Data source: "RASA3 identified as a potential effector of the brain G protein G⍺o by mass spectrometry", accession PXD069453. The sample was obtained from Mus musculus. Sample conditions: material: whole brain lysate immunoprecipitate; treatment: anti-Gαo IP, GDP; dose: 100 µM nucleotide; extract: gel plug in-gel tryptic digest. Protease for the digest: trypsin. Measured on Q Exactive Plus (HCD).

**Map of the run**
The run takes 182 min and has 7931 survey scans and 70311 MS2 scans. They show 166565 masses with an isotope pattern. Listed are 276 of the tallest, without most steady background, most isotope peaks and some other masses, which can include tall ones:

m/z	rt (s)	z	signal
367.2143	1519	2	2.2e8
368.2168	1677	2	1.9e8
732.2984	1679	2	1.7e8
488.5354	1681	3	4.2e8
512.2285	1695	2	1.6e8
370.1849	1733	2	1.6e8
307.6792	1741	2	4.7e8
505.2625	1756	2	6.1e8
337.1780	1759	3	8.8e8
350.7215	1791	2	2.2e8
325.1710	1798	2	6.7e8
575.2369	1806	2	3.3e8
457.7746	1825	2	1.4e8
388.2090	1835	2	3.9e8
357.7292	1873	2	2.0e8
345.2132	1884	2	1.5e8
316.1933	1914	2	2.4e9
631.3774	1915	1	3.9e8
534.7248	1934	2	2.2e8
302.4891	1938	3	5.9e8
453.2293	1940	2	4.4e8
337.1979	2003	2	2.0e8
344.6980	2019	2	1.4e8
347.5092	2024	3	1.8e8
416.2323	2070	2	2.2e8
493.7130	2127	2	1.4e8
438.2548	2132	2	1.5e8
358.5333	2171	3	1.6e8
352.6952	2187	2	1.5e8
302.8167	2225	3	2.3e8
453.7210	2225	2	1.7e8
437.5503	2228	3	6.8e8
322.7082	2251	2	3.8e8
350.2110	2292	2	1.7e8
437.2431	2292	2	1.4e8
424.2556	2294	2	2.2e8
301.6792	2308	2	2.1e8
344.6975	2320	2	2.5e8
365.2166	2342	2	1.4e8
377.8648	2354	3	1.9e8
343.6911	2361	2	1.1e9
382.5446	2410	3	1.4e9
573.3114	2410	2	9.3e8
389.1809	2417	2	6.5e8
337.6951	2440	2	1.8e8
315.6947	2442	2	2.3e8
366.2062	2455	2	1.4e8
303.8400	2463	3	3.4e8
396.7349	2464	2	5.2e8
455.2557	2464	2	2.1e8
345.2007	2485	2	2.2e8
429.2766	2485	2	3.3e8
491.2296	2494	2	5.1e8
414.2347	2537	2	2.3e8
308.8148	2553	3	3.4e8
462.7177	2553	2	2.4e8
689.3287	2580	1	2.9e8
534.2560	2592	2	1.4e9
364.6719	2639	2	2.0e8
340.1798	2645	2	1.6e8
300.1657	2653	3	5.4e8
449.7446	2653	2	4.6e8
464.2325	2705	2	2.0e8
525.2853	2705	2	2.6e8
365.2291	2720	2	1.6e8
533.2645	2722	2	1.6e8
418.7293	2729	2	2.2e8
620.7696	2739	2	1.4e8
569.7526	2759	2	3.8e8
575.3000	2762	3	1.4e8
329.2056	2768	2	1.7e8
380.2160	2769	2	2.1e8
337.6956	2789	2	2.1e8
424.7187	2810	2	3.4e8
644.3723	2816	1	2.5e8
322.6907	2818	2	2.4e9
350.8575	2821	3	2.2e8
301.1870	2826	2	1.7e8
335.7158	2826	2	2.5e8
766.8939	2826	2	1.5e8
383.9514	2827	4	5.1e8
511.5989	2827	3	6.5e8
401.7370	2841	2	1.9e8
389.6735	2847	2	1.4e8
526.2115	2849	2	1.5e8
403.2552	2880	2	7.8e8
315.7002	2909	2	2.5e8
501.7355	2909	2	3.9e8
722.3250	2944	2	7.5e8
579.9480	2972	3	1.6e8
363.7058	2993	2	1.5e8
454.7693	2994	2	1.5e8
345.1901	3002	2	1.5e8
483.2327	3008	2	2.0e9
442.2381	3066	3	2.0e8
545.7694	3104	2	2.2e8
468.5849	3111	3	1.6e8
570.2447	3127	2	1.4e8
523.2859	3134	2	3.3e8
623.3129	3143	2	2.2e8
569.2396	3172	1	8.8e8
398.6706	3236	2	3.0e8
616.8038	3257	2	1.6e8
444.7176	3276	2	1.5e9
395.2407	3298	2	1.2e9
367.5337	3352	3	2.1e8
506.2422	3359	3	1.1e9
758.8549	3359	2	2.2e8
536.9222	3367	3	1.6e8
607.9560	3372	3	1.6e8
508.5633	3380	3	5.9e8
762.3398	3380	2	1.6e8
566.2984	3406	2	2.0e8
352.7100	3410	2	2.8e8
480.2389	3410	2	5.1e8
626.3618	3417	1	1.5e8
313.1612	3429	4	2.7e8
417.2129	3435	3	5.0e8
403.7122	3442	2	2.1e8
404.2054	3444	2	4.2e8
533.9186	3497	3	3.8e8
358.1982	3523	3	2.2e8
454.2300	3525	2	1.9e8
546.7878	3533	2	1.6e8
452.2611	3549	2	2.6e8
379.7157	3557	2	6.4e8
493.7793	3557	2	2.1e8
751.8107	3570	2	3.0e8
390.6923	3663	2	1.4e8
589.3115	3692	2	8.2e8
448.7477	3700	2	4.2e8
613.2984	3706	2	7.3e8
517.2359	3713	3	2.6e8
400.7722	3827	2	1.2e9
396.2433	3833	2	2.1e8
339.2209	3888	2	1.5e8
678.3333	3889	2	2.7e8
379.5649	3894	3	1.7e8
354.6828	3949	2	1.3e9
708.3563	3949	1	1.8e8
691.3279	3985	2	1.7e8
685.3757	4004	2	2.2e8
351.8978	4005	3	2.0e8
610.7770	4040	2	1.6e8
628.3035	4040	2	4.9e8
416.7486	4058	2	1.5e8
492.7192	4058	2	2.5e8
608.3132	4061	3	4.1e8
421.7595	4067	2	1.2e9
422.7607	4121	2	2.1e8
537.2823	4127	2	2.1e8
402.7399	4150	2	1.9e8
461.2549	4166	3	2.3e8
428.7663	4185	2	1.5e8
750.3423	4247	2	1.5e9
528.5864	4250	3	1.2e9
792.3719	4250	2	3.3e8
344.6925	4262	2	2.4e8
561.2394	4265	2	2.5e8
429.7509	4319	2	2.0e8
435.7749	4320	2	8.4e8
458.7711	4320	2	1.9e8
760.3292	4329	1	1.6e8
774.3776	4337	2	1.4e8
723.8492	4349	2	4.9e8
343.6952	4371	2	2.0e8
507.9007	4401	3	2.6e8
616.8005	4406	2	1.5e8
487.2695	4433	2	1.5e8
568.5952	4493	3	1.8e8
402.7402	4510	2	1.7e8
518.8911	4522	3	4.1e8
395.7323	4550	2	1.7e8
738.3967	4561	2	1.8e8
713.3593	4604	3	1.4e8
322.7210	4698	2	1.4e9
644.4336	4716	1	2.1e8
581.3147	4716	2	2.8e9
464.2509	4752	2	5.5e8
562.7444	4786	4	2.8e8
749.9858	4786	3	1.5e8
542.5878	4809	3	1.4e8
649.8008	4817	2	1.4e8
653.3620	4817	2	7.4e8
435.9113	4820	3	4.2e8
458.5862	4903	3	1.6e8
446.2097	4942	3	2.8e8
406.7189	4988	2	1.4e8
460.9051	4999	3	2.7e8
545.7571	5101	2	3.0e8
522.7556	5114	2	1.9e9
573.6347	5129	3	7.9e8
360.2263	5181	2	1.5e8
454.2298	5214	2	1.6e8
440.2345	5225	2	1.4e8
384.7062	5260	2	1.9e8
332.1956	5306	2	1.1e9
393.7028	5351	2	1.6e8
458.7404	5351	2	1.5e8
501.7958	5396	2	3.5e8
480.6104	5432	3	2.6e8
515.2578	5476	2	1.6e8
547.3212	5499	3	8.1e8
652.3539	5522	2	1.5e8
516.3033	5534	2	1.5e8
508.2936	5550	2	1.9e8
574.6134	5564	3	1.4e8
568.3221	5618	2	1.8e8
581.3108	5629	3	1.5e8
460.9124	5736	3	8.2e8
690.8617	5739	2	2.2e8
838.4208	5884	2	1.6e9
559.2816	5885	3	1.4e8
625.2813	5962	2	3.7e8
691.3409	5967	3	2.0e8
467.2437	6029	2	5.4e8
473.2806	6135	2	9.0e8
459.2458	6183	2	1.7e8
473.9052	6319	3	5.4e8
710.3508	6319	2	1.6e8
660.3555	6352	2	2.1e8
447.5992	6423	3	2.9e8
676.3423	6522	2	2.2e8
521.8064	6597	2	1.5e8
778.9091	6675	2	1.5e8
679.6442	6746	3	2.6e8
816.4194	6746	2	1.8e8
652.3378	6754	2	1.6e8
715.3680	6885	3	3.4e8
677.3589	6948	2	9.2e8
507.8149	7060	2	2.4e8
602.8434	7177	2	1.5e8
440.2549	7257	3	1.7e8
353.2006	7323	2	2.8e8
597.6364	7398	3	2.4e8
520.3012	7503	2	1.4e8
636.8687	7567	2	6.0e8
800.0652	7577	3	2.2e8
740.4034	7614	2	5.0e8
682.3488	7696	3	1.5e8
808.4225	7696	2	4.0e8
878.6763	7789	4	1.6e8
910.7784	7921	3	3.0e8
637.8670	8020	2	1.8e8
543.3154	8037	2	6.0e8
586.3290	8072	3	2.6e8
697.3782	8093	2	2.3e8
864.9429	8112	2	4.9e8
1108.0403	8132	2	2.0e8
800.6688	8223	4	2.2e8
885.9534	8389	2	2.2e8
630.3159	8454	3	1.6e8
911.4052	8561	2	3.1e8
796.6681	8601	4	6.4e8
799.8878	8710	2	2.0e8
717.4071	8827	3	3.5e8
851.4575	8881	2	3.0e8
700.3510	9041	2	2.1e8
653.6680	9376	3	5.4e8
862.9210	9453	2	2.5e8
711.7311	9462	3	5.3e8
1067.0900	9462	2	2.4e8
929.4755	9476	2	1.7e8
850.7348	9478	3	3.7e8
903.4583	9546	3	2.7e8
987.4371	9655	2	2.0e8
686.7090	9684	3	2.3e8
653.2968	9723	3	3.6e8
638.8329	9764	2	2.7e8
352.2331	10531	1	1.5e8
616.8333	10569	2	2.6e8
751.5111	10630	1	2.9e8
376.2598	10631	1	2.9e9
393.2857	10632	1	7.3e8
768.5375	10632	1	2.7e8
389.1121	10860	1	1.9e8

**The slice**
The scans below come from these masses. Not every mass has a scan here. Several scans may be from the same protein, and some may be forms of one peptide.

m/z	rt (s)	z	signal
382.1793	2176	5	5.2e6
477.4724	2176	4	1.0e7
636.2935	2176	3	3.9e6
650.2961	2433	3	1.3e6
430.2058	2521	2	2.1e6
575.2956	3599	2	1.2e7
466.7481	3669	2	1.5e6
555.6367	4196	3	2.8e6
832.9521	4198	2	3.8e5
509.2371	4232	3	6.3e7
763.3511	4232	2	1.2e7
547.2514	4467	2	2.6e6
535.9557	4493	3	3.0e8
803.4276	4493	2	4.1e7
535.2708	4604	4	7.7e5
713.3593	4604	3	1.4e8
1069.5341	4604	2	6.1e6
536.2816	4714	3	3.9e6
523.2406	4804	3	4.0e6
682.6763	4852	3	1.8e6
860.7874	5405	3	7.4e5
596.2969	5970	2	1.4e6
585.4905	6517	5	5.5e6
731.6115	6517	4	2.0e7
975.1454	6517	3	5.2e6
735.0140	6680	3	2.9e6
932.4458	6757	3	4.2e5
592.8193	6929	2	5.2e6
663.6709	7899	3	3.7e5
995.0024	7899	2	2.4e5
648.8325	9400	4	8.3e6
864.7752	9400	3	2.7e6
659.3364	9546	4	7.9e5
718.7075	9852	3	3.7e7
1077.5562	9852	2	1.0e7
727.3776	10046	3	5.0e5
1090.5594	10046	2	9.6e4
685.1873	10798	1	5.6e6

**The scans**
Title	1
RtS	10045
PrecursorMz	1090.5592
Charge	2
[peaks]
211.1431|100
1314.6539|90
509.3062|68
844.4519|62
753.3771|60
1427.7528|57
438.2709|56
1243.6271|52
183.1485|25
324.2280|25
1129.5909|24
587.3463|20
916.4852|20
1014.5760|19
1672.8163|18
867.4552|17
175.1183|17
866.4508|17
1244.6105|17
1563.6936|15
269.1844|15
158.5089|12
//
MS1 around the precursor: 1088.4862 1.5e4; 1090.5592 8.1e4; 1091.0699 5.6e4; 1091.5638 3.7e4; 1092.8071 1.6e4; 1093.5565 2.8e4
First choice: [Delta:H(2)C(2)]-ALINADELANDVAGAEALLDR (0.90)
Source protein: Spectrin alpha chain, non-erythrocytic 1 (Sptan1, P16546)
Fragment annotation:
* 175.12 = y1
* 587.35 = y5
* 844.45 = y8
* 1014.58 = y10
* 1129.59 = y11
* 1243.63 = y12
* 1314.65 = y13
* 1427.75 = y14
* 211.14 = b2
* 324.23 = b3
* 438.27 = b4
* 509.31 = b5
* 753.38 = b7
* 866.45 = b8
* 183.15 = a2
* 867.46 = b8 13C

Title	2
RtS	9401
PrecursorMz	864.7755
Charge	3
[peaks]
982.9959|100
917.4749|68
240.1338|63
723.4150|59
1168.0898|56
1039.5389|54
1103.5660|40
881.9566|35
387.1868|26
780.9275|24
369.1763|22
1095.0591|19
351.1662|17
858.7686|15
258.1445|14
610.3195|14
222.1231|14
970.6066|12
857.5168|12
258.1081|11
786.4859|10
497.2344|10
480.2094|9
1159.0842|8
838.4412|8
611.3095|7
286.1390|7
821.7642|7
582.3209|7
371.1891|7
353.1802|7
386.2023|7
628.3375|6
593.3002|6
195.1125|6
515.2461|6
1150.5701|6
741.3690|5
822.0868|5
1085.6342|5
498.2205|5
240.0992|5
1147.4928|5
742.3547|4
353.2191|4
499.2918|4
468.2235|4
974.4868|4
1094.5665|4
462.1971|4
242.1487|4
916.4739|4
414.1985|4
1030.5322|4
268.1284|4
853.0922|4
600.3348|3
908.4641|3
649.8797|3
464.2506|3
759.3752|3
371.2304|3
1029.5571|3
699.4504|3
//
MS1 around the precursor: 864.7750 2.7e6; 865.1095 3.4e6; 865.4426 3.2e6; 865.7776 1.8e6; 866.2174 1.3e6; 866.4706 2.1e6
First choice: EKEQLMASDDFGRDLASVQALLR (0.99)
Source protein: Spectrin alpha chain, non-erythrocytic 1 (Sptan1, P16546)
Fragment annotation:
* 699.45 = y6
* 786.49 = y7
* 857.52 = y8
* 970.61 = y9
* 1085.63 = y10
* 649.88 = y12^2+
* 723.42 = y13^2+
* 780.93 = y14^2+
* 838.44 = y15^2+
* 881.96 = y16^2+
* 917.47 = y17^2+
* 983.00 = y18^2+
* 1039.54 = y19^2+
* 1103.57 = y20^2+
* 1168.09 = y21^2+
* 821.76 = y22^3+
* 258.14 = b2
* 387.19 = b3
* 515.25 = b4
* 759.38 = b6
* 1147.49 = b10
* 908.46 = y17-H2O^2+
* 974.49 = y18-NH3^2+
* 1030.53 = y19-H2O^2+
* 1094.57 = y20-H2O^2+
* 1095.06 = y20-NH3^2+
* 1159.08 = y21-H2O^2+
* 240.13 = b2-H2O
* 369.18 = b3-H2O
* 497.23 = b4-H2O
* 498.22 = b4-NH3
* 610.32 = b5-H2O
* 858.77 = prec-H2O^3+
* 240.10 = internal EQ-H2O
* 242.15 = internal QL
* 258.11 = internal EQ
* 353.18 = internal EQL-H2O
* 371.19 = internal EQL
* 371.23 = internal LASV
* 386.20 = internal KEQ

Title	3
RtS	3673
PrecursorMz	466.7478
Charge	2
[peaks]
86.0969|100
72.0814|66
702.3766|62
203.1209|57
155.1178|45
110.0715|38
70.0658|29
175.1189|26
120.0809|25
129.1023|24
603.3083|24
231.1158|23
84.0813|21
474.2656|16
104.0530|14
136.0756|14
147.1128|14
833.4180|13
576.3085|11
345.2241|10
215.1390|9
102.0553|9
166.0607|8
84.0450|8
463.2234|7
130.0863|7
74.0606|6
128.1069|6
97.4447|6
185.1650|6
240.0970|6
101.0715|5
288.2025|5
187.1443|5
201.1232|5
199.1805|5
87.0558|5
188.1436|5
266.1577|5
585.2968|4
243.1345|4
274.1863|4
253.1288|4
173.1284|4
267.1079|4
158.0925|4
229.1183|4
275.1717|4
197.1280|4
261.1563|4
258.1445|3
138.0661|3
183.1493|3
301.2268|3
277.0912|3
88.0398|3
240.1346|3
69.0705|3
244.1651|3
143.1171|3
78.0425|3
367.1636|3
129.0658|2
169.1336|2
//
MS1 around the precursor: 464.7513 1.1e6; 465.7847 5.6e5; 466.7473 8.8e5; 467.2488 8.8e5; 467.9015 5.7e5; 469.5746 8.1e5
First choice: VMVEEGLR (0.99)
Source protein: Phosphatidylserine lipase ABHD16A (Abhd16a, Q9Z1Q2)
Fragment annotation:
* 175.12 = y1
* 288.20 = y2
* 345.22 = y3
* 474.27 = y4
* 603.31 = y5
* 702.38 = y6
* 833.42 = y7
* 231.12 = b2
* 158.09 = y1-NH3
* 585.30 = y5-H2O
* 203.12 = a2
* 201.12 = internal VE-CO
* 229.12 = internal VE
* 72.08 = immonium V
* 84.05 = immonium E-H2O
* 86.10 = immonium L/I
* 102.06 = immonium E
* 104.05 = immonium M

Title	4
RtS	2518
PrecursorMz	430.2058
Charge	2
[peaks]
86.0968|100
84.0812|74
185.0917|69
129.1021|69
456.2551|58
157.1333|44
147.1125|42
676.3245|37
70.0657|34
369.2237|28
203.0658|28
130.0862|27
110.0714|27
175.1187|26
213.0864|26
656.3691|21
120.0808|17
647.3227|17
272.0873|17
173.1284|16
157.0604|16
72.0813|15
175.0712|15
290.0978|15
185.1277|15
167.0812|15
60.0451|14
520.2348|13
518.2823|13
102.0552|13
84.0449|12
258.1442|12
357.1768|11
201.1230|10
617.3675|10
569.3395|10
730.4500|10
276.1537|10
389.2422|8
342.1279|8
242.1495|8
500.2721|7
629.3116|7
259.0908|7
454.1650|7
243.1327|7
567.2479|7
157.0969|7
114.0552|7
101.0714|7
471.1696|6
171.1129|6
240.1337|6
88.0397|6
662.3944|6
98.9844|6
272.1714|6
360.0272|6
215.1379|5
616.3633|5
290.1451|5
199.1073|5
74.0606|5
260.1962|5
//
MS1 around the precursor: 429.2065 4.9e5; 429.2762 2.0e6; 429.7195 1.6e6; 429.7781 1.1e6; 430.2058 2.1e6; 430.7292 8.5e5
First choice: [Delta:H(2)C(2)]-DAEELEK (0.85)
Source protein: Spectrin alpha chain, non-erythrocytic 1 (Sptan1, P16546)
Fragment annotation:
* 147.11 = y1
* 276.15 = y2
* 389.24 = y3
* 518.28 = y4
* 647.32 = y5
* 213.09 = b2
* 342.13 = b3
* 471.17 = b4
* 129.10 = y1-H2O
* 130.09 = y1-NH3
* 258.14 = y2-H2O
* 500.27 = y4-H2O
* 629.31 = y5-H2O
* 114.06 = a1
* 185.09 = a2
* 84.04 = immonium E-H2O
* 84.08 = immonium K-NH3
* 86.10 = immonium L/I
* 88.04 = immonium D
* 102.06 = immonium E

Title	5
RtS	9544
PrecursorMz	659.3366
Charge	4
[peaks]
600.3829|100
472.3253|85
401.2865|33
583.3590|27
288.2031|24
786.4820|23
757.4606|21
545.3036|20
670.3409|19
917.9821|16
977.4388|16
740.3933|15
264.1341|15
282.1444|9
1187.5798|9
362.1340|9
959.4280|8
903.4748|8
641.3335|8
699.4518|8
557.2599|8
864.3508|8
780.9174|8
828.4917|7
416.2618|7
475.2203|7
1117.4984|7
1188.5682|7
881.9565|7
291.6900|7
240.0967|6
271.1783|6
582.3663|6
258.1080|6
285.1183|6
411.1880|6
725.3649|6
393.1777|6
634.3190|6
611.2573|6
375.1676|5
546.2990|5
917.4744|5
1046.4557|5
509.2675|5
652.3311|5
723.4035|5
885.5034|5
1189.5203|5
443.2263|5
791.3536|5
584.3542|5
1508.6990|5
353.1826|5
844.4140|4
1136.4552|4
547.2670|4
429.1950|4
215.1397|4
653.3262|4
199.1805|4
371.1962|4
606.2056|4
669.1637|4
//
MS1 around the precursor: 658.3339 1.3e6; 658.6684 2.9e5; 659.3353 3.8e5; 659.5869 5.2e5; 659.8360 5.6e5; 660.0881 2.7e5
Compared with scan 2, this peptide measures about 42.01 Da heavier. The peaks in common include that scan's y6, y7, y16^2+ and y17^2+. Shifted by that mass: scan 2's b3 to 429.20, b4 to 557.26.
First choice: [Acetyl]-EKEQLMASDDFGRDLASVQALLR (0.85)
Source protein: Spectrin alpha chain, non-erythrocytic 1 (Sptan1, P16546)
Fragment annotation:
* 288.20 = y2
* 401.29 = y3
* 472.33 = y4
* 600.38 = y5
* 699.45 = y6
* 786.48 = y7
* 881.96 = y16^2+
* 917.47 = y17^2+
* 429.20 = b3
* 557.26 = b4
* 670.34 = b5
* 271.18 = y2-NH3
* 583.36 = y5-NH3
* 282.14 = b2-H2O
* 411.19 = b3-H2O
* 652.33 = b5-H2O
* 959.43 = b17-H2O^2+
* 240.10 = internal EQ-H2O
* 258.11 = internal EQ

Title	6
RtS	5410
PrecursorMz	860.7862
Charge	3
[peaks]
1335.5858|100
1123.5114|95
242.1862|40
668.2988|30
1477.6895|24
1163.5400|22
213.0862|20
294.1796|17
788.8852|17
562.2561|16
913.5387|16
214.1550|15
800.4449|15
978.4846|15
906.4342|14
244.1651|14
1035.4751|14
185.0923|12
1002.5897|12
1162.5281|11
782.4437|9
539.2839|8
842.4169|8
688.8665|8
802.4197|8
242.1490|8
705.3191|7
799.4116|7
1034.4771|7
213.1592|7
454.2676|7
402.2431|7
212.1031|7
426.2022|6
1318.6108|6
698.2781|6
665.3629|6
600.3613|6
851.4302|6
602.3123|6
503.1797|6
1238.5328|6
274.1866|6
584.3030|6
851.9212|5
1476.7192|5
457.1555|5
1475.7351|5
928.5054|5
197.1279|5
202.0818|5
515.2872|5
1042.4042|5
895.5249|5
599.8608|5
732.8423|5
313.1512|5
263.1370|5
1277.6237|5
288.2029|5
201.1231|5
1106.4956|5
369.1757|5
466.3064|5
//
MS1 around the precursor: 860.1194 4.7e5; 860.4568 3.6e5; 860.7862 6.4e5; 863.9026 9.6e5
First choice: PAPAETLRPFSPPQGPPPPPARM[Oxidation]R (0.25)
Fragment annotation:
* 584.30 = b11^2+

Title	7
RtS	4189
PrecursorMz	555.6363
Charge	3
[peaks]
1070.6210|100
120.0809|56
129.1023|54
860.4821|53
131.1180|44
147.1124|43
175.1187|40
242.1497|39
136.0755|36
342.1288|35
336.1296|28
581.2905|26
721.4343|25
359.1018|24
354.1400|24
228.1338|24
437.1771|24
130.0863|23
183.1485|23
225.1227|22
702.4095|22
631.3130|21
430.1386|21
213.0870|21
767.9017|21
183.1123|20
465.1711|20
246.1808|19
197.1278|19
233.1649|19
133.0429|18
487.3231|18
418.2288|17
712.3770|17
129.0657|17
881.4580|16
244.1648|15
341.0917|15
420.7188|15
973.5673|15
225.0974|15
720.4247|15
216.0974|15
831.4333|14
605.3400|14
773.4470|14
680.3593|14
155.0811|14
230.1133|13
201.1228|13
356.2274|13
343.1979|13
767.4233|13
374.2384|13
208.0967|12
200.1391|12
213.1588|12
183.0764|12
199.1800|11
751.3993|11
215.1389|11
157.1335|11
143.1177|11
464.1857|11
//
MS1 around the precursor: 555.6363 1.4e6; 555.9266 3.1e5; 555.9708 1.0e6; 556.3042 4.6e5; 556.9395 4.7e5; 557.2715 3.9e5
First choice: LQQ[Deamidated]SHPLSASQIQVK (0.95)
Source protein: Spectrin alpha chain, non-erythrocytic 1 (Sptan1, P16546)
Fragment annotation:
* 147.11 = y1
* 246.18 = y2
* 374.24 = y3
* 487.32 = y4
* 244.16 = y4^2+
* 702.41 = y6
* 773.45 = y7
* 860.48 = y8
* 973.57 = y9
* 1070.62 = y10
* 712.38 = y13^2+
* 242.15 = b2
* 129.10 = y1-H2O
* 130.09 = y1-NH3
* 356.23 = y3-H2O
* 767.90 = y14-NH3^2+
* 225.12 = b2-NH3
* 343.20 = a3
* 336.13 = internal Q[Deamidated]SH-H2O
* 354.14 = internal Q[Deamidated]SH

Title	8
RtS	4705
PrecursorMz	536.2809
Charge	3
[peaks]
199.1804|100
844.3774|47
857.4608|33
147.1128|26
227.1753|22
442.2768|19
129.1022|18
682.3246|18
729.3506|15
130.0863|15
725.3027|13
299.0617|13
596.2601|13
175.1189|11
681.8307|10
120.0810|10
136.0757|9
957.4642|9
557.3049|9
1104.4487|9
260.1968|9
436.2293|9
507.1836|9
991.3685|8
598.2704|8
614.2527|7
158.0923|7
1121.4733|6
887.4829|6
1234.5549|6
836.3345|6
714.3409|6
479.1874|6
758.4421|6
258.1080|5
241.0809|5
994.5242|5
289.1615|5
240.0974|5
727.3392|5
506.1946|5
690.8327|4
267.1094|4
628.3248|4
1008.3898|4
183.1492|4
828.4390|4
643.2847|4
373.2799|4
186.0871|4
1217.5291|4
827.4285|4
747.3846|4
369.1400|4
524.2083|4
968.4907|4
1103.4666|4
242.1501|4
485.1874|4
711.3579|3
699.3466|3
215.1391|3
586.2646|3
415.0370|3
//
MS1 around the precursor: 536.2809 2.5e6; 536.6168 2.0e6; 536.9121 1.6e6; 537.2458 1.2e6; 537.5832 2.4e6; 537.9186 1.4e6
First choice: LIQ[Deamidated]EQHPEEELIK (0.50); alternatively LIQEQ[Deamidated]HPEEELIK (0.45)
The doubt is over which residue is modified.
Source protein: Spectrin alpha chain, non-erythrocytic 1 (Sptan1, P16546)
Fragment annotation, taking the likeliest candidate:
* 147.11 = y1
* 260.20 = y2
* 373.28 = y3
* 857.46 = y7
* 994.52 = y8
* 690.83 = y11^2+
* 747.38 = y12^2+
* 227.18 = b2
* 1234.55 = b10
* 129.10 = y1-H2O
* 130.09 = y1-NH3
* 681.83 = y11-H2O^2+
* 682.32 = y11-NH3^2+
* 1217.53 = b10-NH3
* 199.18 = a2
* 240.10 = internal EQ-H2O
* 258.11 = internal EQ
* 485.19 = internal PEEE
* 524.21 = internal Q[Deamidated]EQH
* 598.27 = internal PEEEL
* 711.36 = internal PEEELI

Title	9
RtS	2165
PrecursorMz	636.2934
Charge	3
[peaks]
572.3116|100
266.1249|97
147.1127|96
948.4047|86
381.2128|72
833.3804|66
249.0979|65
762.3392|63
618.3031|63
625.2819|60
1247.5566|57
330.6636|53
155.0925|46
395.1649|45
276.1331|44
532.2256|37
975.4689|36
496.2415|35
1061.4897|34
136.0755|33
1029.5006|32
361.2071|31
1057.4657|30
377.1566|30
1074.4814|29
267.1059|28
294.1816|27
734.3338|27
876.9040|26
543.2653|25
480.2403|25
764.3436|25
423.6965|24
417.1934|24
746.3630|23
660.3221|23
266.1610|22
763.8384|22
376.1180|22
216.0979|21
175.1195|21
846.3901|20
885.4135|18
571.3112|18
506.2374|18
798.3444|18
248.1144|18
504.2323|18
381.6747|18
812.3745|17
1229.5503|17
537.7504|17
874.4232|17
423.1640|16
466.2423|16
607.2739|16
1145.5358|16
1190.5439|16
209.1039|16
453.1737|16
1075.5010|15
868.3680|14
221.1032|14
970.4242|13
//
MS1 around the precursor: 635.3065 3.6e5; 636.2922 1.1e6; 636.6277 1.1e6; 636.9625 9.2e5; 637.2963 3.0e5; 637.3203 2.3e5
First choice: HQEHKGEIDAHEDSFK (0.99)
Source protein: Spectrin alpha chain, non-erythrocytic 1 (Sptan1, P16546)
Fragment annotation:
* 147.11 = y1
* 294.18 = y2
* 381.21 = y3
* 496.24 = y4
* 625.28 = y5
* 762.34 = y6
* 381.67 = y6^2+
* 833.38 = y7
* 417.19 = y7^2+
* 948.40 = y8
* 1061.49 = y9
* 1190.54 = y10
* 1247.56 = y11
* 885.41 = y15^2+
* 266.12 = b2
* 395.16 = b3
* 532.23 = b4
* 660.32 = b5
* 330.66 = b5^2+
* 846.39 = b7
* 423.70 = b7^2+
* 480.24 = b8^2+
* 537.75 = b9^2+
* 1145.54 = b10
* 763.84 = b13^2+
* 607.27 = y5-H2O
* 1229.55 = y11-H2O
* 812.37 = y14-H2O^2+
* 876.90 = y15-NH3^2+
* 248.11 = b2-H2O
* 249.10 = b2-NH3
* 377.16 = b3-H2O
* 1057.47 = b9-NH3
* 798.34 = b14-H2O^2+
* 504.23 = a4
* 209.10 = internal AH
* 266.16 = internal HK
* 453.17 = internal DAHE
* 764.34 = b13^2+ 13C

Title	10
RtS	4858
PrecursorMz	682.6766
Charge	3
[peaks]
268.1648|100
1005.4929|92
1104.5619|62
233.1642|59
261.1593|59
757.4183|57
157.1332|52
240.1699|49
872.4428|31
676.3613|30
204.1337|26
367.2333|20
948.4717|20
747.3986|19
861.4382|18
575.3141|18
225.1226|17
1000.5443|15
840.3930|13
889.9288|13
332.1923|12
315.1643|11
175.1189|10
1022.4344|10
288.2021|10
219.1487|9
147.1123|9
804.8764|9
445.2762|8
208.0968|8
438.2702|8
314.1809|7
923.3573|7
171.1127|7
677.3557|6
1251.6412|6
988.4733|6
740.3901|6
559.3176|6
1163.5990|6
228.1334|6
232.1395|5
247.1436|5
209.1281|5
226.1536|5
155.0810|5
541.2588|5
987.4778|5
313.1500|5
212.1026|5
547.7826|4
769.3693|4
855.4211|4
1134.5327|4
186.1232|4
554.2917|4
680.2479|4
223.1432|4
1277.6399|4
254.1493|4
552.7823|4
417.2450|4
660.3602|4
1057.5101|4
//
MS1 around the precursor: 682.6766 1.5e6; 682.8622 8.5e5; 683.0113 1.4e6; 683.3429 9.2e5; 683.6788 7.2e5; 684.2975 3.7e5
First choice: [Delta:H(2)C(2)]-LQVASDENYKDPTNLQGK (0.90)
Source protein: Spectrin alpha chain, non-erythrocytic 1 (Sptan1, P16546)
Fragment annotation:
* 147.11 = y1
* 204.13 = y2
* 332.19 = y3
* 445.28 = y4
* 223.14 = y4^2+
* 559.32 = y5
* 660.36 = y6
* 757.42 = y7
* 872.44 = y8
* 1000.54 = y9
* 1163.60 = y10
* 1277.64 = y11
* 804.88 = y14^2+
* 840.39 = y15^2+
* 889.93 = y16^2+
* 268.16 = b2
* 367.23 = b3
* 438.27 = b4
* 769.37 = b7
* 186.12 = y2-H2O
* 314.18 = y3-H2O
* 315.16 = y3-NH3
* 740.39 = y7-NH3
* 855.42 = y8-NH3
* 240.17 = a2
* 171.11 = internal VA
* 228.13 = internal QV
* 313.15 = internal PTN
* 554.29 = internal PTNLQ

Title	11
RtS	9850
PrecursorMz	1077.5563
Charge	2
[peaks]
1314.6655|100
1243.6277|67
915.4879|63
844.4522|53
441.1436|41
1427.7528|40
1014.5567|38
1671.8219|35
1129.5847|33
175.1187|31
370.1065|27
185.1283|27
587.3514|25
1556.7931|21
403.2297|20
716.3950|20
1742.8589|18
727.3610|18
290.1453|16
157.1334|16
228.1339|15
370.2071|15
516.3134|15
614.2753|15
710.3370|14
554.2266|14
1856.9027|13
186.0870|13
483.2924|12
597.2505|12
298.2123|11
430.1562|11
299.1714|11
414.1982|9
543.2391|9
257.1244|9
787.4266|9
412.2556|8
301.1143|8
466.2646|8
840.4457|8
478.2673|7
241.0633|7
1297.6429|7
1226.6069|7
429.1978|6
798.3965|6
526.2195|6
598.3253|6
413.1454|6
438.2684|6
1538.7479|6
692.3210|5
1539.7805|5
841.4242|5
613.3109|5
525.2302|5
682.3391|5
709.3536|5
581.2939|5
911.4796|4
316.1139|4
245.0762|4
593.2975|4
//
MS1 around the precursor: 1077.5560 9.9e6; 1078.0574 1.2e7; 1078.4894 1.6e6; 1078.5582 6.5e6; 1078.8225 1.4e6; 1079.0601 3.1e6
Relative to scan 1, this peptide measures about 26.01 Da lighter. Recurring here: that scan's y1, y5, y8, y10, y11, y12, y13 and y14. Moved by the same mass: that scan's b4 to 412.26, b5 to 483.29, b7 to 727.36, b8 to 840.45.
First choice: ALINADELANDVAGAEALLDR (0.99)
Source protein: Spectrin alpha chain, non-erythrocytic 1 (Sptan1, P16546)
Fragment annotation:
* 175.12 = y1
* 290.15 = y2
* 403.23 = y3
* 516.31 = y4
* 587.35 = y5
* 716.40 = y6
* 787.43 = y7
* 844.45 = y8
* 915.49 = y9
* 1014.56 = y10
* 1129.58 = y11
* 1243.63 = y12
* 1314.67 = y13
* 1427.75 = y14
* 1556.79 = y15
* 1671.82 = y16
* 1742.86 = y17
* 1856.90 = y18
* 185.13 = b2
* 298.21 = b3
* 412.26 = b4
* 483.29 = b5
* 598.33 = b6
* 727.36 = b7
* 840.45 = b8
* 911.48 = b9
* 1226.61 = y12-NH3
* 613.31 = y12-H2O^2+
* 1297.64 = y13-NH3
* 466.26 = b5-NH3
* 581.29 = b6-NH3
* 709.35 = b7-H2O
* 710.34 = b7-NH3
* 157.13 = a2
* 186.09 = internal NA
* 228.13 = internal IN
* 245.08 = internal DE
* 299.17 = internal INA
* 301.11 = internal NAD
* 316.11 = internal ADE
* 414.20 = internal INAD
* 429.20 = internal ADEL
* 430.16 = internal NADE

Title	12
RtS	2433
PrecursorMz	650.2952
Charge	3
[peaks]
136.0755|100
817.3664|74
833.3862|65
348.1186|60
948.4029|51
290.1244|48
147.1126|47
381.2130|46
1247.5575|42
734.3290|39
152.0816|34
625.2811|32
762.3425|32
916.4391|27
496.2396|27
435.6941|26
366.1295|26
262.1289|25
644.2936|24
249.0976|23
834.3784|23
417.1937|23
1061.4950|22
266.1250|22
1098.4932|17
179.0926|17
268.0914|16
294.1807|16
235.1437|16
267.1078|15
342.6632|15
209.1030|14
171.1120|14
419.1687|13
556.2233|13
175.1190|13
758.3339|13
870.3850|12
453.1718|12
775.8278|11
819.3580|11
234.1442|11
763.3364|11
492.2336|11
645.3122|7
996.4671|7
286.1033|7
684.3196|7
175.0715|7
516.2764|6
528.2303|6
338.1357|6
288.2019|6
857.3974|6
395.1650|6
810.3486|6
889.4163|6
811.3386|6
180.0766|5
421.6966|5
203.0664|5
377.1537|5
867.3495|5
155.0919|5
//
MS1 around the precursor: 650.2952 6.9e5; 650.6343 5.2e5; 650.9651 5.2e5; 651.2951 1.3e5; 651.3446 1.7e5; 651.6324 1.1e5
Compared with scan 9, this peptide measures about 42.01 Da heavier. Shared peaks include that scan's y4, y5, y6, y7, y7^2+, y8, y9 and y11.
First choice: [Acetyl]-HQEHKGEIDAHEDSFK (0.65); alternatively HQEHK[Acetyl]GEIDAHEDSFK (0.20)
The doubt is over which residue is modified.
Source protein: Spectrin alpha chain, non-erythrocytic 1 (Sptan1, P16546)
Fragment annotation, taking the likeliest candidate:
* 147.11 = y1
* 294.18 = y2
* 381.21 = y3
* 496.24 = y4
* 625.28 = y5
* 762.34 = y6
* 833.39 = y7
* 417.19 = y7^2+
* 948.40 = y8
* 1061.50 = y9
* 1247.56 = y11
* 180.08 = b1
* 290.12 = b2-H2O
* 419.17 = b3-H2O
* 556.22 = b4-H2O
* 684.32 = b5-H2O
* 342.66 = b5-H2O^2+
* 870.39 = b7-H2O
* 435.69 = b7-H2O^2+
* 492.23 = b8-H2O^2+
* 1098.49 = b9-H2O
* 775.83 = b13-H2O^2+
* 819.36 = b14-H2O^2+
* 152.08 = a1
* 644.29 = prec-H2O^3+
* 175.07 = internal DS-CO
* 203.07 = internal DS
* 209.10 = internal AH
* 249.10 = internal EH-H2O
* 267.11 = internal EH
* 377.15 = internal QEH-H2O
* 395.17 = internal QEH
* 453.17 = internal DAHE

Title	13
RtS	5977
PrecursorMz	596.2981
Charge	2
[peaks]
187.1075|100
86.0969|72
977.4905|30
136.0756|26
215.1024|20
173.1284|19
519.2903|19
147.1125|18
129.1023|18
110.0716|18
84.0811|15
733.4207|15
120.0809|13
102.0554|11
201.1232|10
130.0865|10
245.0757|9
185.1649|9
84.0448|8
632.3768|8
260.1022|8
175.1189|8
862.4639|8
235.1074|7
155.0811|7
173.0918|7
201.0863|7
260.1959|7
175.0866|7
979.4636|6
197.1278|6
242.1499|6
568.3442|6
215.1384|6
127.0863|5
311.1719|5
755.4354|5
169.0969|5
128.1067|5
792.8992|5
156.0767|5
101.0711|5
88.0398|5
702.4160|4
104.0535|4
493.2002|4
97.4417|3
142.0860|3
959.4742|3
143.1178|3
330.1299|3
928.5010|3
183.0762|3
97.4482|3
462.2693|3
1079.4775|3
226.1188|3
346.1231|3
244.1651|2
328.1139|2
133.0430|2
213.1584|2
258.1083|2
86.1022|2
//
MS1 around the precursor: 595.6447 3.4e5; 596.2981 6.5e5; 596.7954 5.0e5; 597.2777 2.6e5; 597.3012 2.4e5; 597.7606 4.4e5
First choice: DVDETIGW[Oxidation]IK (0.90)
Source protein: Spectrin alpha chain, non-erythrocytic 1 (Sptan1, P16546)
Fragment annotation:
* 147.11 = y1
* 260.20 = y2
* 462.27 = y3
* 519.29 = y4
* 632.38 = y5
* 733.42 = y6
* 862.46 = y7
* 977.49 = y8
* 215.10 = b2
* 330.13 = b3
* 129.10 = y1-H2O
* 130.09 = y1-NH3
* 959.47 = y8-H2O
* 88.04 = a1
* 187.11 = a2
* 197.13 = internal TI-H2O
* 215.14 = internal TI
* 245.08 = internal DE
* 260.10 = internal GW[Oxidation]
* 328.11 = internal DET-H2O
* 346.12 = internal DET
* 84.04 = immonium E-H2O
* 84.08 = immonium K-NH3
* 86.10 = immonium L/I
* 102.06 = immonium E

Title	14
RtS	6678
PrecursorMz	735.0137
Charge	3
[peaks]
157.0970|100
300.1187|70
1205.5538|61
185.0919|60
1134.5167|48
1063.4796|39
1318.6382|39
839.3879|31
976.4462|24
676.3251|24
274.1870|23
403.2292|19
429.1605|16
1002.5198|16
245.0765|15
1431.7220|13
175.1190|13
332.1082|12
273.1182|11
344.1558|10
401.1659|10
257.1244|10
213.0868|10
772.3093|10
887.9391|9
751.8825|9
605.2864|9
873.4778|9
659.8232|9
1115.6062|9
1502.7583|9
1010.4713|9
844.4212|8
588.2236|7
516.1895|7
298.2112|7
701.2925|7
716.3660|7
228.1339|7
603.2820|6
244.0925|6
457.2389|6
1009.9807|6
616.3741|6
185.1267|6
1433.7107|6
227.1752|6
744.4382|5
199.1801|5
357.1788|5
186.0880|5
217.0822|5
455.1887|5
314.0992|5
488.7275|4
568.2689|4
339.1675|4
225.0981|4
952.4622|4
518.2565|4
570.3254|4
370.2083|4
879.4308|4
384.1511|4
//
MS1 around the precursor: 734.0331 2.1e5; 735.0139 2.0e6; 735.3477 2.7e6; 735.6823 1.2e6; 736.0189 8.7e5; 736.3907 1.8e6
First choice: [Delta:H(2)C(2)]-SADESGQALLAASHYASDEVR (0.85)
Source protein: Spectrin alpha chain, non-erythrocytic 1 (Sptan1, P16546)
Fragment annotation:
* 175.12 = y1
* 274.19 = y2
* 403.23 = y3
* 518.26 = y4
* 605.29 = y5
* 676.33 = y6
* 839.39 = y7
* 976.45 = y8
* 488.73 = y8^2+
* 1063.48 = y9
* 1134.52 = y10
* 1205.55 = y11
* 603.28 = y11^2+
* 1318.64 = y12
* 659.82 = y12^2+
* 1431.72 = y13
* 716.37 = y13^2+
* 1502.76 = y14
* 751.88 = y14^2+
* 844.42 = y16^2+
* 887.94 = y17^2+
* 952.46 = y18^2+
* 1009.98 = y19^2+
* 185.09 = b2
* 300.12 = b3
* 429.16 = b4
* 516.19 = b5
* 772.31 = b8
* 879.43 = y17-NH3^2+
* 157.10 = a2
* 401.17 = a4
* 185.13 = internal AL
* 186.09 = internal GQ
* 199.18 = internal LL-CO
* 217.08 = internal ES
* 225.10 = internal SH
* 227.18 = internal LL
* 245.08 = internal DE
* 257.12 = internal GQA
* 273.12 = internal SGQ
* 298.21 = internal ALL
* 314.10 = internal DES-H2O
* 332.11 = internal DES
* 344.16 = internal SGQA
* 370.21 = internal GQAL

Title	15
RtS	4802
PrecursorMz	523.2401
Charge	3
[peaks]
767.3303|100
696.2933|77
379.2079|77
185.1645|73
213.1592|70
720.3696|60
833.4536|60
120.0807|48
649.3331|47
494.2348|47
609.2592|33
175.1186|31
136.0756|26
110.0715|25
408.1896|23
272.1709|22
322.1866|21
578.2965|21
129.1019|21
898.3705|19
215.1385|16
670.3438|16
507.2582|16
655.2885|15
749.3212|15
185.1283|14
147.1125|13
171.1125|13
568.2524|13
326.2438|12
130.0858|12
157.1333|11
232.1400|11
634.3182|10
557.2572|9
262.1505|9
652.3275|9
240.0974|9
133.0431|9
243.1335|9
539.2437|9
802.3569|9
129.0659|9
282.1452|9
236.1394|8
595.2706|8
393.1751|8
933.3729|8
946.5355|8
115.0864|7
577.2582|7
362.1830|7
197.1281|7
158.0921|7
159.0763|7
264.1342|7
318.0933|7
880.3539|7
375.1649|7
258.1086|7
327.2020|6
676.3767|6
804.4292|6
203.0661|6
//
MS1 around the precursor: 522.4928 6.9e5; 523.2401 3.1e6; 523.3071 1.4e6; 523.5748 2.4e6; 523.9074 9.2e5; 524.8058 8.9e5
First choice: [Acetyl]-EKEQLMASDDFGR (0.75); alternatively EK[Acetyl]EQLMASDDFGR (0.10)
The doubt is over which residue is modified.
Source protein: Spectrin alpha chain, non-erythrocytic 1 (Sptan1, P16546)
Fragment annotation, taking the likeliest candidate:
* 175.12 = y1
* 232.14 = y2
* 379.21 = y3
* 494.23 = y4
* 609.26 = y5
* 696.29 = y6
* 767.33 = y7
* 898.37 = y8
* 557.26 = b4
* 670.34 = b5
* 158.09 = y1-NH3
* 362.18 = y3-NH3
* 749.32 = y7-H2O
* 375.16 = y7-H2O^2+
* 880.35 = y8-H2O
* 282.15 = b2-H2O
* 539.24 = b4-H2O
* 652.33 = b5-H2O
* 159.08 = internal AS
* 203.07 = internal SD
* 240.10 = internal EQ-H2O
* 258.11 = internal EQ
* 318.09 = internal SDD
* 120.08 = immonium F

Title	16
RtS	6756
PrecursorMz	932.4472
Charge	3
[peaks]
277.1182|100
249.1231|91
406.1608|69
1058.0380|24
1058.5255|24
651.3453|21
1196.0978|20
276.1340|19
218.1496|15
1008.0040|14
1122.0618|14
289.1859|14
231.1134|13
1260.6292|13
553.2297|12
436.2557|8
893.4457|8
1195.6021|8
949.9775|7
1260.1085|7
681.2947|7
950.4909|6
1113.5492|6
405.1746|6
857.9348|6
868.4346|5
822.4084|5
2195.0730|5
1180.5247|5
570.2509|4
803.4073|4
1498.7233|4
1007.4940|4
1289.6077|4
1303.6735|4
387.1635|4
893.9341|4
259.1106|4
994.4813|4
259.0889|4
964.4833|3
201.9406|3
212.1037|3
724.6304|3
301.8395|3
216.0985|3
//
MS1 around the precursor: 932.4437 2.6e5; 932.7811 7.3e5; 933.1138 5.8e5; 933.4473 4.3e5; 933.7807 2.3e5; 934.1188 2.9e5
First choice: FEEFQTDLAAHEERVNEVSQFAAK (0.99)
Source protein: Spectrin alpha chain, non-erythrocytic 1 (Sptan1, P16546)
Fragment annotation:
* 218.15 = y2
* 289.19 = y3
* 436.26 = y4
* 651.35 = y6
* 822.41 = y14^2+
* 857.93 = y15^2+
* 893.45 = y16^2+
* 949.98 = y17^2+
* 1007.49 = y18^2+
* 1058.04 = y19^2+
* 1122.06 = y20^2+
* 1195.60 = y21^2+
* 1260.11 = y22^2+
* 277.12 = b2
* 406.16 = b3
* 553.23 = b4
* 681.29 = b5
* 1180.52 = b20^2+
* 1289.61 = b22^2+
* 1113.55 = y20-NH3^2+
* 259.11 = b2-H2O
* 249.12 = a2
* 216.10 = internal SQ
* 276.13 = internal FQ
* 387.16 = internal EFQ-H2O
* 405.17 = internal EFQ
* 1196.10 = y21^2+ 13C

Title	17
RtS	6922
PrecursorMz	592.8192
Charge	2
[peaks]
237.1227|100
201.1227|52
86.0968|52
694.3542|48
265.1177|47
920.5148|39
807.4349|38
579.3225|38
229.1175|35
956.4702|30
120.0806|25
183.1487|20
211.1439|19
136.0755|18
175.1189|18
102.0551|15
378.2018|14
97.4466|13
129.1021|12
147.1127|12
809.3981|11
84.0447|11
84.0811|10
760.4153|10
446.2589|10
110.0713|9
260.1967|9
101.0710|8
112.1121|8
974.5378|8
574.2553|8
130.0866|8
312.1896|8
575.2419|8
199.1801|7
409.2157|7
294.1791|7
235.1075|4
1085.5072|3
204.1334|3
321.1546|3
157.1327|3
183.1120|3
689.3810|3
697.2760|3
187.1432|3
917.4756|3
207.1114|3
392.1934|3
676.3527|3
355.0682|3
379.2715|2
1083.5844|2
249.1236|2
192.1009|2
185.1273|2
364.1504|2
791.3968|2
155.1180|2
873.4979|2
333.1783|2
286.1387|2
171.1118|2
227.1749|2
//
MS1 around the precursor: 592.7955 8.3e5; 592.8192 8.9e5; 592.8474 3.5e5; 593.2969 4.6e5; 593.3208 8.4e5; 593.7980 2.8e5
First choice: TYLLDGIAYR (0.99)
Source protein: a variant or close relative of Spectrin alpha chain, non-erythrocytic 1 (Sptan1, P16546)
Fragment annotation:
* 175.12 = y1
* 409.22 = y3
* 579.32 = y5
* 694.35 = y6
* 807.43 = y7
* 920.51 = y8
* 1083.58 = y9
* 265.12 = b2
* 378.20 = b3
* 321.15 = y2-NH3
* 392.19 = y3-NH3
* 237.12 = a2
* 157.13 = internal IA-CO
* 171.11 = internal GI
* 185.13 = internal IA
* 199.18 = internal LL-CO
* 201.12 = internal LD-CO
* 207.11 = internal AY-CO
* 227.17 = internal LL
* 229.12 = internal LD
* 235.11 = internal AY
* 286.14 = internal LDG
* 86.10 = immonium L/I
* 136.08 = immonium Y

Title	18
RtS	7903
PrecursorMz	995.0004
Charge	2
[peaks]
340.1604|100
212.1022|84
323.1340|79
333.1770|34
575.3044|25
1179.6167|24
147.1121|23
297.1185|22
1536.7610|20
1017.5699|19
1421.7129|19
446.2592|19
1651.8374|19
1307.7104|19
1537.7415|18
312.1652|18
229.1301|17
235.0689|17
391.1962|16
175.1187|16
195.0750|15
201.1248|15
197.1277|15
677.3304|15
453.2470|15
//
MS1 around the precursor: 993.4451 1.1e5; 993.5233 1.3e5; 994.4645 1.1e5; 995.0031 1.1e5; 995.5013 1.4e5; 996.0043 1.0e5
First choice: [Delta:H(2)C(2)]-QGQIDNQYQSLLELGEK (0.85)
Source protein: a variant or close relative of Spectrin alpha chain, non-erythrocytic 1 (Sptan1, P16546)
Fragment annotation:
* 147.11 = y1
* 333.18 = y3
* 446.26 = y4
* 575.30 = y5
* 1179.62 = y10
* 1421.71 = y12
* 1536.76 = y13
* 212.10 = b2
* 340.16 = b3
* 453.25 = b4
* 195.08 = b2-NH3
* 323.13 = b3-NH3
* 312.17 = a3
* 201.12 = internal SL

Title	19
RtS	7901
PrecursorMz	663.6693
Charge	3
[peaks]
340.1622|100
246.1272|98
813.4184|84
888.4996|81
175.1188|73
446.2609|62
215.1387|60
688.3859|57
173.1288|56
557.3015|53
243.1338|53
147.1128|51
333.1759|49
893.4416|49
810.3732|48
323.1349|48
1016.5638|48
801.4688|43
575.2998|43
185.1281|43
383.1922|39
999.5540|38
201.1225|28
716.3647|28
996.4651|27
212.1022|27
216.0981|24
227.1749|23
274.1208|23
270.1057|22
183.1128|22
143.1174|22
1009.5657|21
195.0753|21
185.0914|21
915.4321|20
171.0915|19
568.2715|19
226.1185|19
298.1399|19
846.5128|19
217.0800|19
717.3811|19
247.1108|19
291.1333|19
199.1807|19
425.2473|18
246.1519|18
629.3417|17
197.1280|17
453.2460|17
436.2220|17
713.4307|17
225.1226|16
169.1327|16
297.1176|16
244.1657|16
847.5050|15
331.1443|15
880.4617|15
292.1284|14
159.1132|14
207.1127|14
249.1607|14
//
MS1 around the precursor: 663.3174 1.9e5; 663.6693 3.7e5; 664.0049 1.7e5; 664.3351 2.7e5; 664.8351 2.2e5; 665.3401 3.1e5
The same neutral mass as scan 18, at another charge and at about the same time. Recurring here: that scan's b2, b3, b4, y1, y3, y4 and y5.
First choice: [Delta:H(2)C(2)]-QGQIDNQYQSLLELGEK (0.90)
Source protein: a variant or close relative of Spectrin alpha chain, non-erythrocytic 1 (Sptan1, P16546)
Fragment annotation:
* 147.11 = y1
* 333.18 = y3
* 446.26 = y4
* 575.30 = y5
* 688.39 = y6
* 801.47 = y7
* 888.50 = y8
* 1016.56 = y9
* 212.10 = b2
* 340.16 = b3
* 453.25 = b4
* 568.27 = b5
* 810.37 = b7
* 195.08 = b2-NH3
* 323.13 = b3-NH3
* 436.22 = b4-NH3
* 425.25 = a4
* 173.13 = internal SL-CO
* 183.11 = internal SL-H2O
* 199.18 = internal LL-CO
* 201.12 = internal SL
* 215.14 = internal LE-CO
* 216.10 = internal QS
* 225.12 = internal LE-H2O
* 227.17 = internal LL
* 243.13 = internal LE
* 292.13 = internal QY

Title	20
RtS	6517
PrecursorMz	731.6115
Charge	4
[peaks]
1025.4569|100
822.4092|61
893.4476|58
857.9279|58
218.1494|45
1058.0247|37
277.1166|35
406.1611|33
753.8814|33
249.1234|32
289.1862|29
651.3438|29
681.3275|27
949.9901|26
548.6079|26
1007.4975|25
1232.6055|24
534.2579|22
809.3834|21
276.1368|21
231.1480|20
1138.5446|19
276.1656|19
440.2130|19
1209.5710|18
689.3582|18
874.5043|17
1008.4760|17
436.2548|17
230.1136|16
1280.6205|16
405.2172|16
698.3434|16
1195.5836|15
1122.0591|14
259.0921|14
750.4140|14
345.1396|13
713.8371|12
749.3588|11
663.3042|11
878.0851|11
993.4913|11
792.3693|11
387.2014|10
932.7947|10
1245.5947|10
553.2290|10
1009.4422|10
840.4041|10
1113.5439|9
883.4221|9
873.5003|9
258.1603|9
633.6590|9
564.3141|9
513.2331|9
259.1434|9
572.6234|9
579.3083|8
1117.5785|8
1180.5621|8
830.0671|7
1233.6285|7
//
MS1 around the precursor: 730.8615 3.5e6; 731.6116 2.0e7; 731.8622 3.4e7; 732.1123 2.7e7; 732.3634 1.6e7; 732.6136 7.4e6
Against scan 16, this peptide measures about 128.10 Da heavier. Shared peaks include that scan's y14^2+, y15^2+, y16^2+, y17^2+, y18^2+, y19^2+, y20^2+ and y21^2+. Shifted by that mass: scan 16's b2 to 405.22 (b3 here), b3 to 534.26 (b4 here), b4 to 681.33 (b5 here), b5 to 809.38 (b6 here).
First choice: KFEEFQTDLAAHEERVNEVSQFAAK (0.99)
Source protein: Spectrin alpha chain, non-erythrocytic 1 (Sptan1, P16546)
Fragment annotation:
* 218.15 = y2
* 289.19 = y3
* 436.25 = y4
* 564.31 = y5
* 651.34 = y6
* 750.41 = y7
* 993.49 = y9
* 689.36 = y12^2+
* 753.88 = y13^2+
* 822.41 = y14^2+
* 548.61 = y14^3+
* 857.93 = y15^2+
* 893.45 = y16^2+
* 949.99 = y17^2+
* 633.66 = y17^3+
* 1007.50 = y18^2+
* 1058.02 = y19^2+
* 1122.06 = y20^2+
* 1195.58 = y21^2+
* 840.40 = y22^3+
* 883.42 = y23^3+
* 276.17 = b2
* 405.22 = b3
* 534.26 = b4
* 681.33 = b5
* 809.38 = b6
* 1025.46 = b8
* 513.23 = b8^2+
* 1138.54 = b9
* 1209.57 = b10
* 1280.62 = b11
* 1180.56 = b20^2+
* 830.07 = b21^3+
* 1113.54 = y20-NH3^2+
* 258.16 = b2-H2O
* 259.14 = b2-NH3
* 387.20 = b3-H2O
* 663.30 = b5-H2O
* 230.11 = internal QT
* 249.12 = internal FE-CO
* 259.09 = internal EE
* 277.12 = internal FE
* 345.14 = internal QTD
* 406.16 = internal FEE
* 553.23 = internal FEEF

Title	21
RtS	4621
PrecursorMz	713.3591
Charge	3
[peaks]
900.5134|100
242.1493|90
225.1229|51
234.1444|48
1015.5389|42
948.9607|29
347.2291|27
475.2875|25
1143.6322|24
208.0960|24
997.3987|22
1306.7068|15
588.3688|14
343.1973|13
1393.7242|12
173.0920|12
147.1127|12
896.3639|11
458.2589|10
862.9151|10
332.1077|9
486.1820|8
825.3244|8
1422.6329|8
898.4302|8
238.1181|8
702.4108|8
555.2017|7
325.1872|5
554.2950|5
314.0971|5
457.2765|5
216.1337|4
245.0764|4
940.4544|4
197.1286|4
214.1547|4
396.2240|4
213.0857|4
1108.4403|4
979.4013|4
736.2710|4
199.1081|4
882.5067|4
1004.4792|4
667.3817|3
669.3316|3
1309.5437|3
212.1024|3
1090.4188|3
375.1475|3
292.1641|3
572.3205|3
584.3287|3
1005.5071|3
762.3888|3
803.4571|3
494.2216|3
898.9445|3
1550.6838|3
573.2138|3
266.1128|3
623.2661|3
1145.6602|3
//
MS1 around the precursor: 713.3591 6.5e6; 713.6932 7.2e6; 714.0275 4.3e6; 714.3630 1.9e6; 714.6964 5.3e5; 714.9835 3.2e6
First choice: LQTASDESYKDPTNIQLSK (0.99)
Source protein: a variant or close relative of Spectrin alpha chain, non-erythrocytic 1 (Sptan1, P16546)
Fragment annotation:
* 147.11 = y1
* 234.14 = y2
* 347.23 = y3
* 475.29 = y4
* 588.37 = y5
* 702.41 = y6
* 803.46 = y7
* 900.51 = y8
* 1015.54 = y9
* 1143.63 = y10
* 572.32 = y10^2+
* 1306.71 = y11
* 1393.72 = y12
* 862.92 = y15^2+
* 898.43 = y16^2+
* 948.96 = y17^2+
* 242.15 = b2
* 343.20 = b3
* 1550.68 = b14
* 216.13 = y2-H2O
* 457.28 = y4-H2O
* 458.26 = y4-NH3
* 882.51 = y8-H2O
* 940.45 = y17-NH3^2+
* 1004.48 = y18-NH3^2+
* 225.12 = b2-NH3
* 325.19 = b3-H2O
* 396.22 = b4-H2O
* 214.15 = a2
* 173.09 = internal TA
* 199.11 = internal PT
* 213.09 = internal DP
* 245.08 = internal DE
* 292.16 = internal YK
* 314.10 = internal SDE-H2O
* 332.11 = internal SDE
* 375.15 = internal TASD
* 494.22 = internal SYKD
* 554.30 = internal PTNIQ

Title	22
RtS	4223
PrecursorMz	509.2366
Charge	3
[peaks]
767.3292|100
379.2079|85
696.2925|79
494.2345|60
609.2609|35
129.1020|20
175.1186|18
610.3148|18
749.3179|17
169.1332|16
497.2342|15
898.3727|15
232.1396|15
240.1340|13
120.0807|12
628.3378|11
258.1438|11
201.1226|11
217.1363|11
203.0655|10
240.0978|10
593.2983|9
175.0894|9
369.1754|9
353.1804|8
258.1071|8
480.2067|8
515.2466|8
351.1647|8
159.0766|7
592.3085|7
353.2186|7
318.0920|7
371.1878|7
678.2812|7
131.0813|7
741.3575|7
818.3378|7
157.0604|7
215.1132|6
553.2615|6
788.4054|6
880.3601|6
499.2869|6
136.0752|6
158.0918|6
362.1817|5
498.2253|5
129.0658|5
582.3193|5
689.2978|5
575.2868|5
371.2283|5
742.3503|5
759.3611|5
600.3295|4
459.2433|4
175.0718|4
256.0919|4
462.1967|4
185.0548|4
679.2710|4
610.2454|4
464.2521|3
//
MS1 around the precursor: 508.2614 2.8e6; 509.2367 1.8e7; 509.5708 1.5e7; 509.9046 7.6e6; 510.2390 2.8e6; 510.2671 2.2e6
Relative to scan 2, the neutral mass is about 1066.62 Da lighter. Recurring here: scan 2's b2, b4 and b6.
First choice: EKEQLMASDDFGR (0.99)
Source protein: Spectrin alpha chain, non-erythrocytic 1 (Sptan1, P16546)
Fragment annotation:
* 175.12 = y1
* 232.14 = y2
* 379.21 = y3
* 494.23 = y4
* 609.26 = y5
* 696.29 = y6
* 767.33 = y7
* 898.37 = y8
* 258.14 = b2
* 515.25 = b4
* 759.36 = b6
* 158.09 = y1-NH3
* 215.11 = y2-NH3
* 362.18 = y3-NH3
* 678.28 = y6-H2O
* 679.27 = y6-NH3
* 749.32 = y7-H2O
* 880.36 = y8-H2O
* 240.13 = b2-H2O
* 369.18 = b3-H2O
* 497.23 = b4-H2O
* 610.31 = b5-H2O
* 741.36 = b6-H2O
* 131.08 = internal AS-CO
* 159.08 = internal AS
* 175.07 = internal SD-CO
* 185.05 = internal SD-H2O
* 203.07 = internal SD
* 240.10 = internal EQ-H2O
* 258.11 = internal EQ
* 318.09 = internal SDD
* 499.29 = internal KEQL
* 120.08 = immonium F

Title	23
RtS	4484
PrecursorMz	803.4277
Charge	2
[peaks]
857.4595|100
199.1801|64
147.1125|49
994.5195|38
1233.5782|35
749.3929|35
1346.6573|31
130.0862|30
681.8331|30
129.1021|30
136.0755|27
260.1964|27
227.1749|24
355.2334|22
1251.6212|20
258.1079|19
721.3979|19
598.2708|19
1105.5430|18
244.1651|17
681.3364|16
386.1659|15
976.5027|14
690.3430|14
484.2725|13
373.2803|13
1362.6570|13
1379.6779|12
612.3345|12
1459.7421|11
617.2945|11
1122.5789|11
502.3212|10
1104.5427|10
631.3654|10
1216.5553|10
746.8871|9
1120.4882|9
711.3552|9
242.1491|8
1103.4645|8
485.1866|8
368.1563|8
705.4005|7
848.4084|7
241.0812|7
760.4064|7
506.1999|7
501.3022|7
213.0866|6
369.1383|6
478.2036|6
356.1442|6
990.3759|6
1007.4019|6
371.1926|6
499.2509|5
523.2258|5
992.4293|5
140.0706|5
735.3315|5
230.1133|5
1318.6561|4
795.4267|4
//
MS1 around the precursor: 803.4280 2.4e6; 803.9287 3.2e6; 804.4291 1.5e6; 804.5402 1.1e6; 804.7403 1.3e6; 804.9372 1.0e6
First choice: LIQEQHPEEELIK (0.99)
Source protein: Spectrin alpha chain, non-erythrocytic 1 (Sptan1, P16546)
Fragment annotation:
* 147.11 = y1
* 260.20 = y2
* 373.28 = y3
* 502.32 = y4
* 631.37 = y5
* 760.41 = y6
* 857.46 = y7
* 994.52 = y8
* 1122.58 = y9
* 1251.62 = y10
* 1379.68 = y11
* 690.34 = y11^2+
* 746.89 = y12^2+
* 227.17 = b2
* 355.23 = b3
* 484.27 = b4
* 612.33 = b5
* 749.39 = b6
* 1233.58 = b10
* 617.29 = b10^2+
* 1346.66 = b11
* 1459.74 = b12
* 129.10 = y1-H2O
* 130.09 = y1-NH3
* 976.50 = y8-H2O
* 1105.54 = y9-NH3
* 1362.66 = y11-NH3
* 681.34 = y11-H2O^2+
* 681.83 = y11-NH3^2+
* 1216.56 = b10-NH3
* 199.18 = a2
* 721.40 = a6
* 1318.66 = a11
* 230.11 = internal QE-CO
* 242.15 = internal IQ
* 258.11 = internal QE
* 356.14 = internal PEE
* 368.16 = internal QEQ-H2O
* 371.19 = internal IQE
* 386.17 = internal QEQ
* 485.19 = internal PEEE
* 499.25 = internal IQEQ
* 523.23 = internal QEQH
* 598.27 = internal PEEEL
* 711.36 = internal PEEELI

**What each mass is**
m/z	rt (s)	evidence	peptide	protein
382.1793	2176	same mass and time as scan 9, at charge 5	HQEHKGEIDAHEDSFK	Sptan1
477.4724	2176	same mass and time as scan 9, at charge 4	HQEHKGEIDAHEDSFK	Sptan1
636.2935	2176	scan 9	HQEHKGEIDAHEDSFK	Sptan1
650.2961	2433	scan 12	[Acetyl]-HQEHKGEIDAHEDSFK (site uncertain)	Sptan1
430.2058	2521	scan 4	[Delta:H(2)C(2)]-DAEELEK	Sptan1
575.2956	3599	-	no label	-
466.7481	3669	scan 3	VMVEEGLR	Abhd16a
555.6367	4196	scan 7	LQQ[Deamidated]SHPLSASQIQVK	Sptan1
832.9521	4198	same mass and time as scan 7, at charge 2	LQQ[Deamidated]SHPLSASQIQVK	Sptan1
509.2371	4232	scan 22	EKEQLMASDDFGR	Sptan1
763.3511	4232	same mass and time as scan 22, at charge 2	EKEQLMASDDFGR	Sptan1
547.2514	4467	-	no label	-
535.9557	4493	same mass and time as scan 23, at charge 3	LIQEQHPEEELIK	Sptan1
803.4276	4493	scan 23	LIQEQHPEEELIK	Sptan1
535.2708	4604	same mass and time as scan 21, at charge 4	LQTASDESYKDPTNIQLSK	a variant or close relative of Sptan1
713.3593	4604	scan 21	LQTASDESYKDPTNIQLSK	a variant or close relative of Sptan1
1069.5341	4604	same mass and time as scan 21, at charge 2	LQTASDESYKDPTNIQLSK	a variant or close relative of Sptan1
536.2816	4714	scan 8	LIQ[Deamidated]EQHPEEELIK (site uncertain)	Sptan1
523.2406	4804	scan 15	[Acetyl]-EKEQLMASDDFGR (site uncertain)	Sptan1
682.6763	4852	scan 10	[Delta:H(2)C(2)]-LQVASDENYKDPTNLQGK	Sptan1
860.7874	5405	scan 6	PAPAETLRPFSPPQGPPPPPARM[Oxidation]R (only a guess)	-
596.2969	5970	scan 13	DVDETIGW[Oxidation]IK	Sptan1
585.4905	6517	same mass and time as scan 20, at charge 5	KFEEFQTDLAAHEERVNEVSQFAAK	Sptan1
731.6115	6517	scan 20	KFEEFQTDLAAHEERVNEVSQFAAK	Sptan1
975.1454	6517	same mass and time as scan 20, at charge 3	KFEEFQTDLAAHEERVNEVSQFAAK	Sptan1
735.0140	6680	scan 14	[Delta:H(2)C(2)]-SADESGQALLAASHYASDEVR	Sptan1
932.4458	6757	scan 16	FEEFQTDLAAHEERVNEVSQFAAK	Sptan1
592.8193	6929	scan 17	TYLLDGIAYR	a variant or close relative of Sptan1
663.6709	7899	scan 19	[Delta:H(2)C(2)]-QGQIDNQYQSLLELGEK	a variant or close relative of Sptan1
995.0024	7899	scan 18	[Delta:H(2)C(2)]-QGQIDNQYQSLLELGEK	a variant or close relative of Sptan1
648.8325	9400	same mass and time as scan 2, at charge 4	EKEQLMASDDFGRDLASVQALLR	Sptan1
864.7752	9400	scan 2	EKEQLMASDDFGRDLASVQALLR	Sptan1
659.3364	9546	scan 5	[Acetyl]-EKEQLMASDDFGRDLASVQALLR	Sptan1
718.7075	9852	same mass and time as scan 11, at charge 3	ALINADELANDVAGAEALLDR	Sptan1
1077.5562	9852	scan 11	ALINADELANDVAGAEALLDR	Sptan1
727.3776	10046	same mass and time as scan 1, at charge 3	[Delta:H(2)C(2)]-ALINADELANDVAGAEALLDR	Sptan1
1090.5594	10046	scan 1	[Delta:H(2)C(2)]-ALINADELANDVAGAEALLDR	Sptan1
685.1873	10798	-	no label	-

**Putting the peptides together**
- Scans 1, 2, 4, 5, 7, 8, 9, 10, 11, 12, 13, 14, 15, 16, 17, 18, 19, 20, 21, 22 and 23: 15 peptides of Spectrin alpha chain, non-erythrocytic 1 (Sptan1, P16546) or of its close relatives.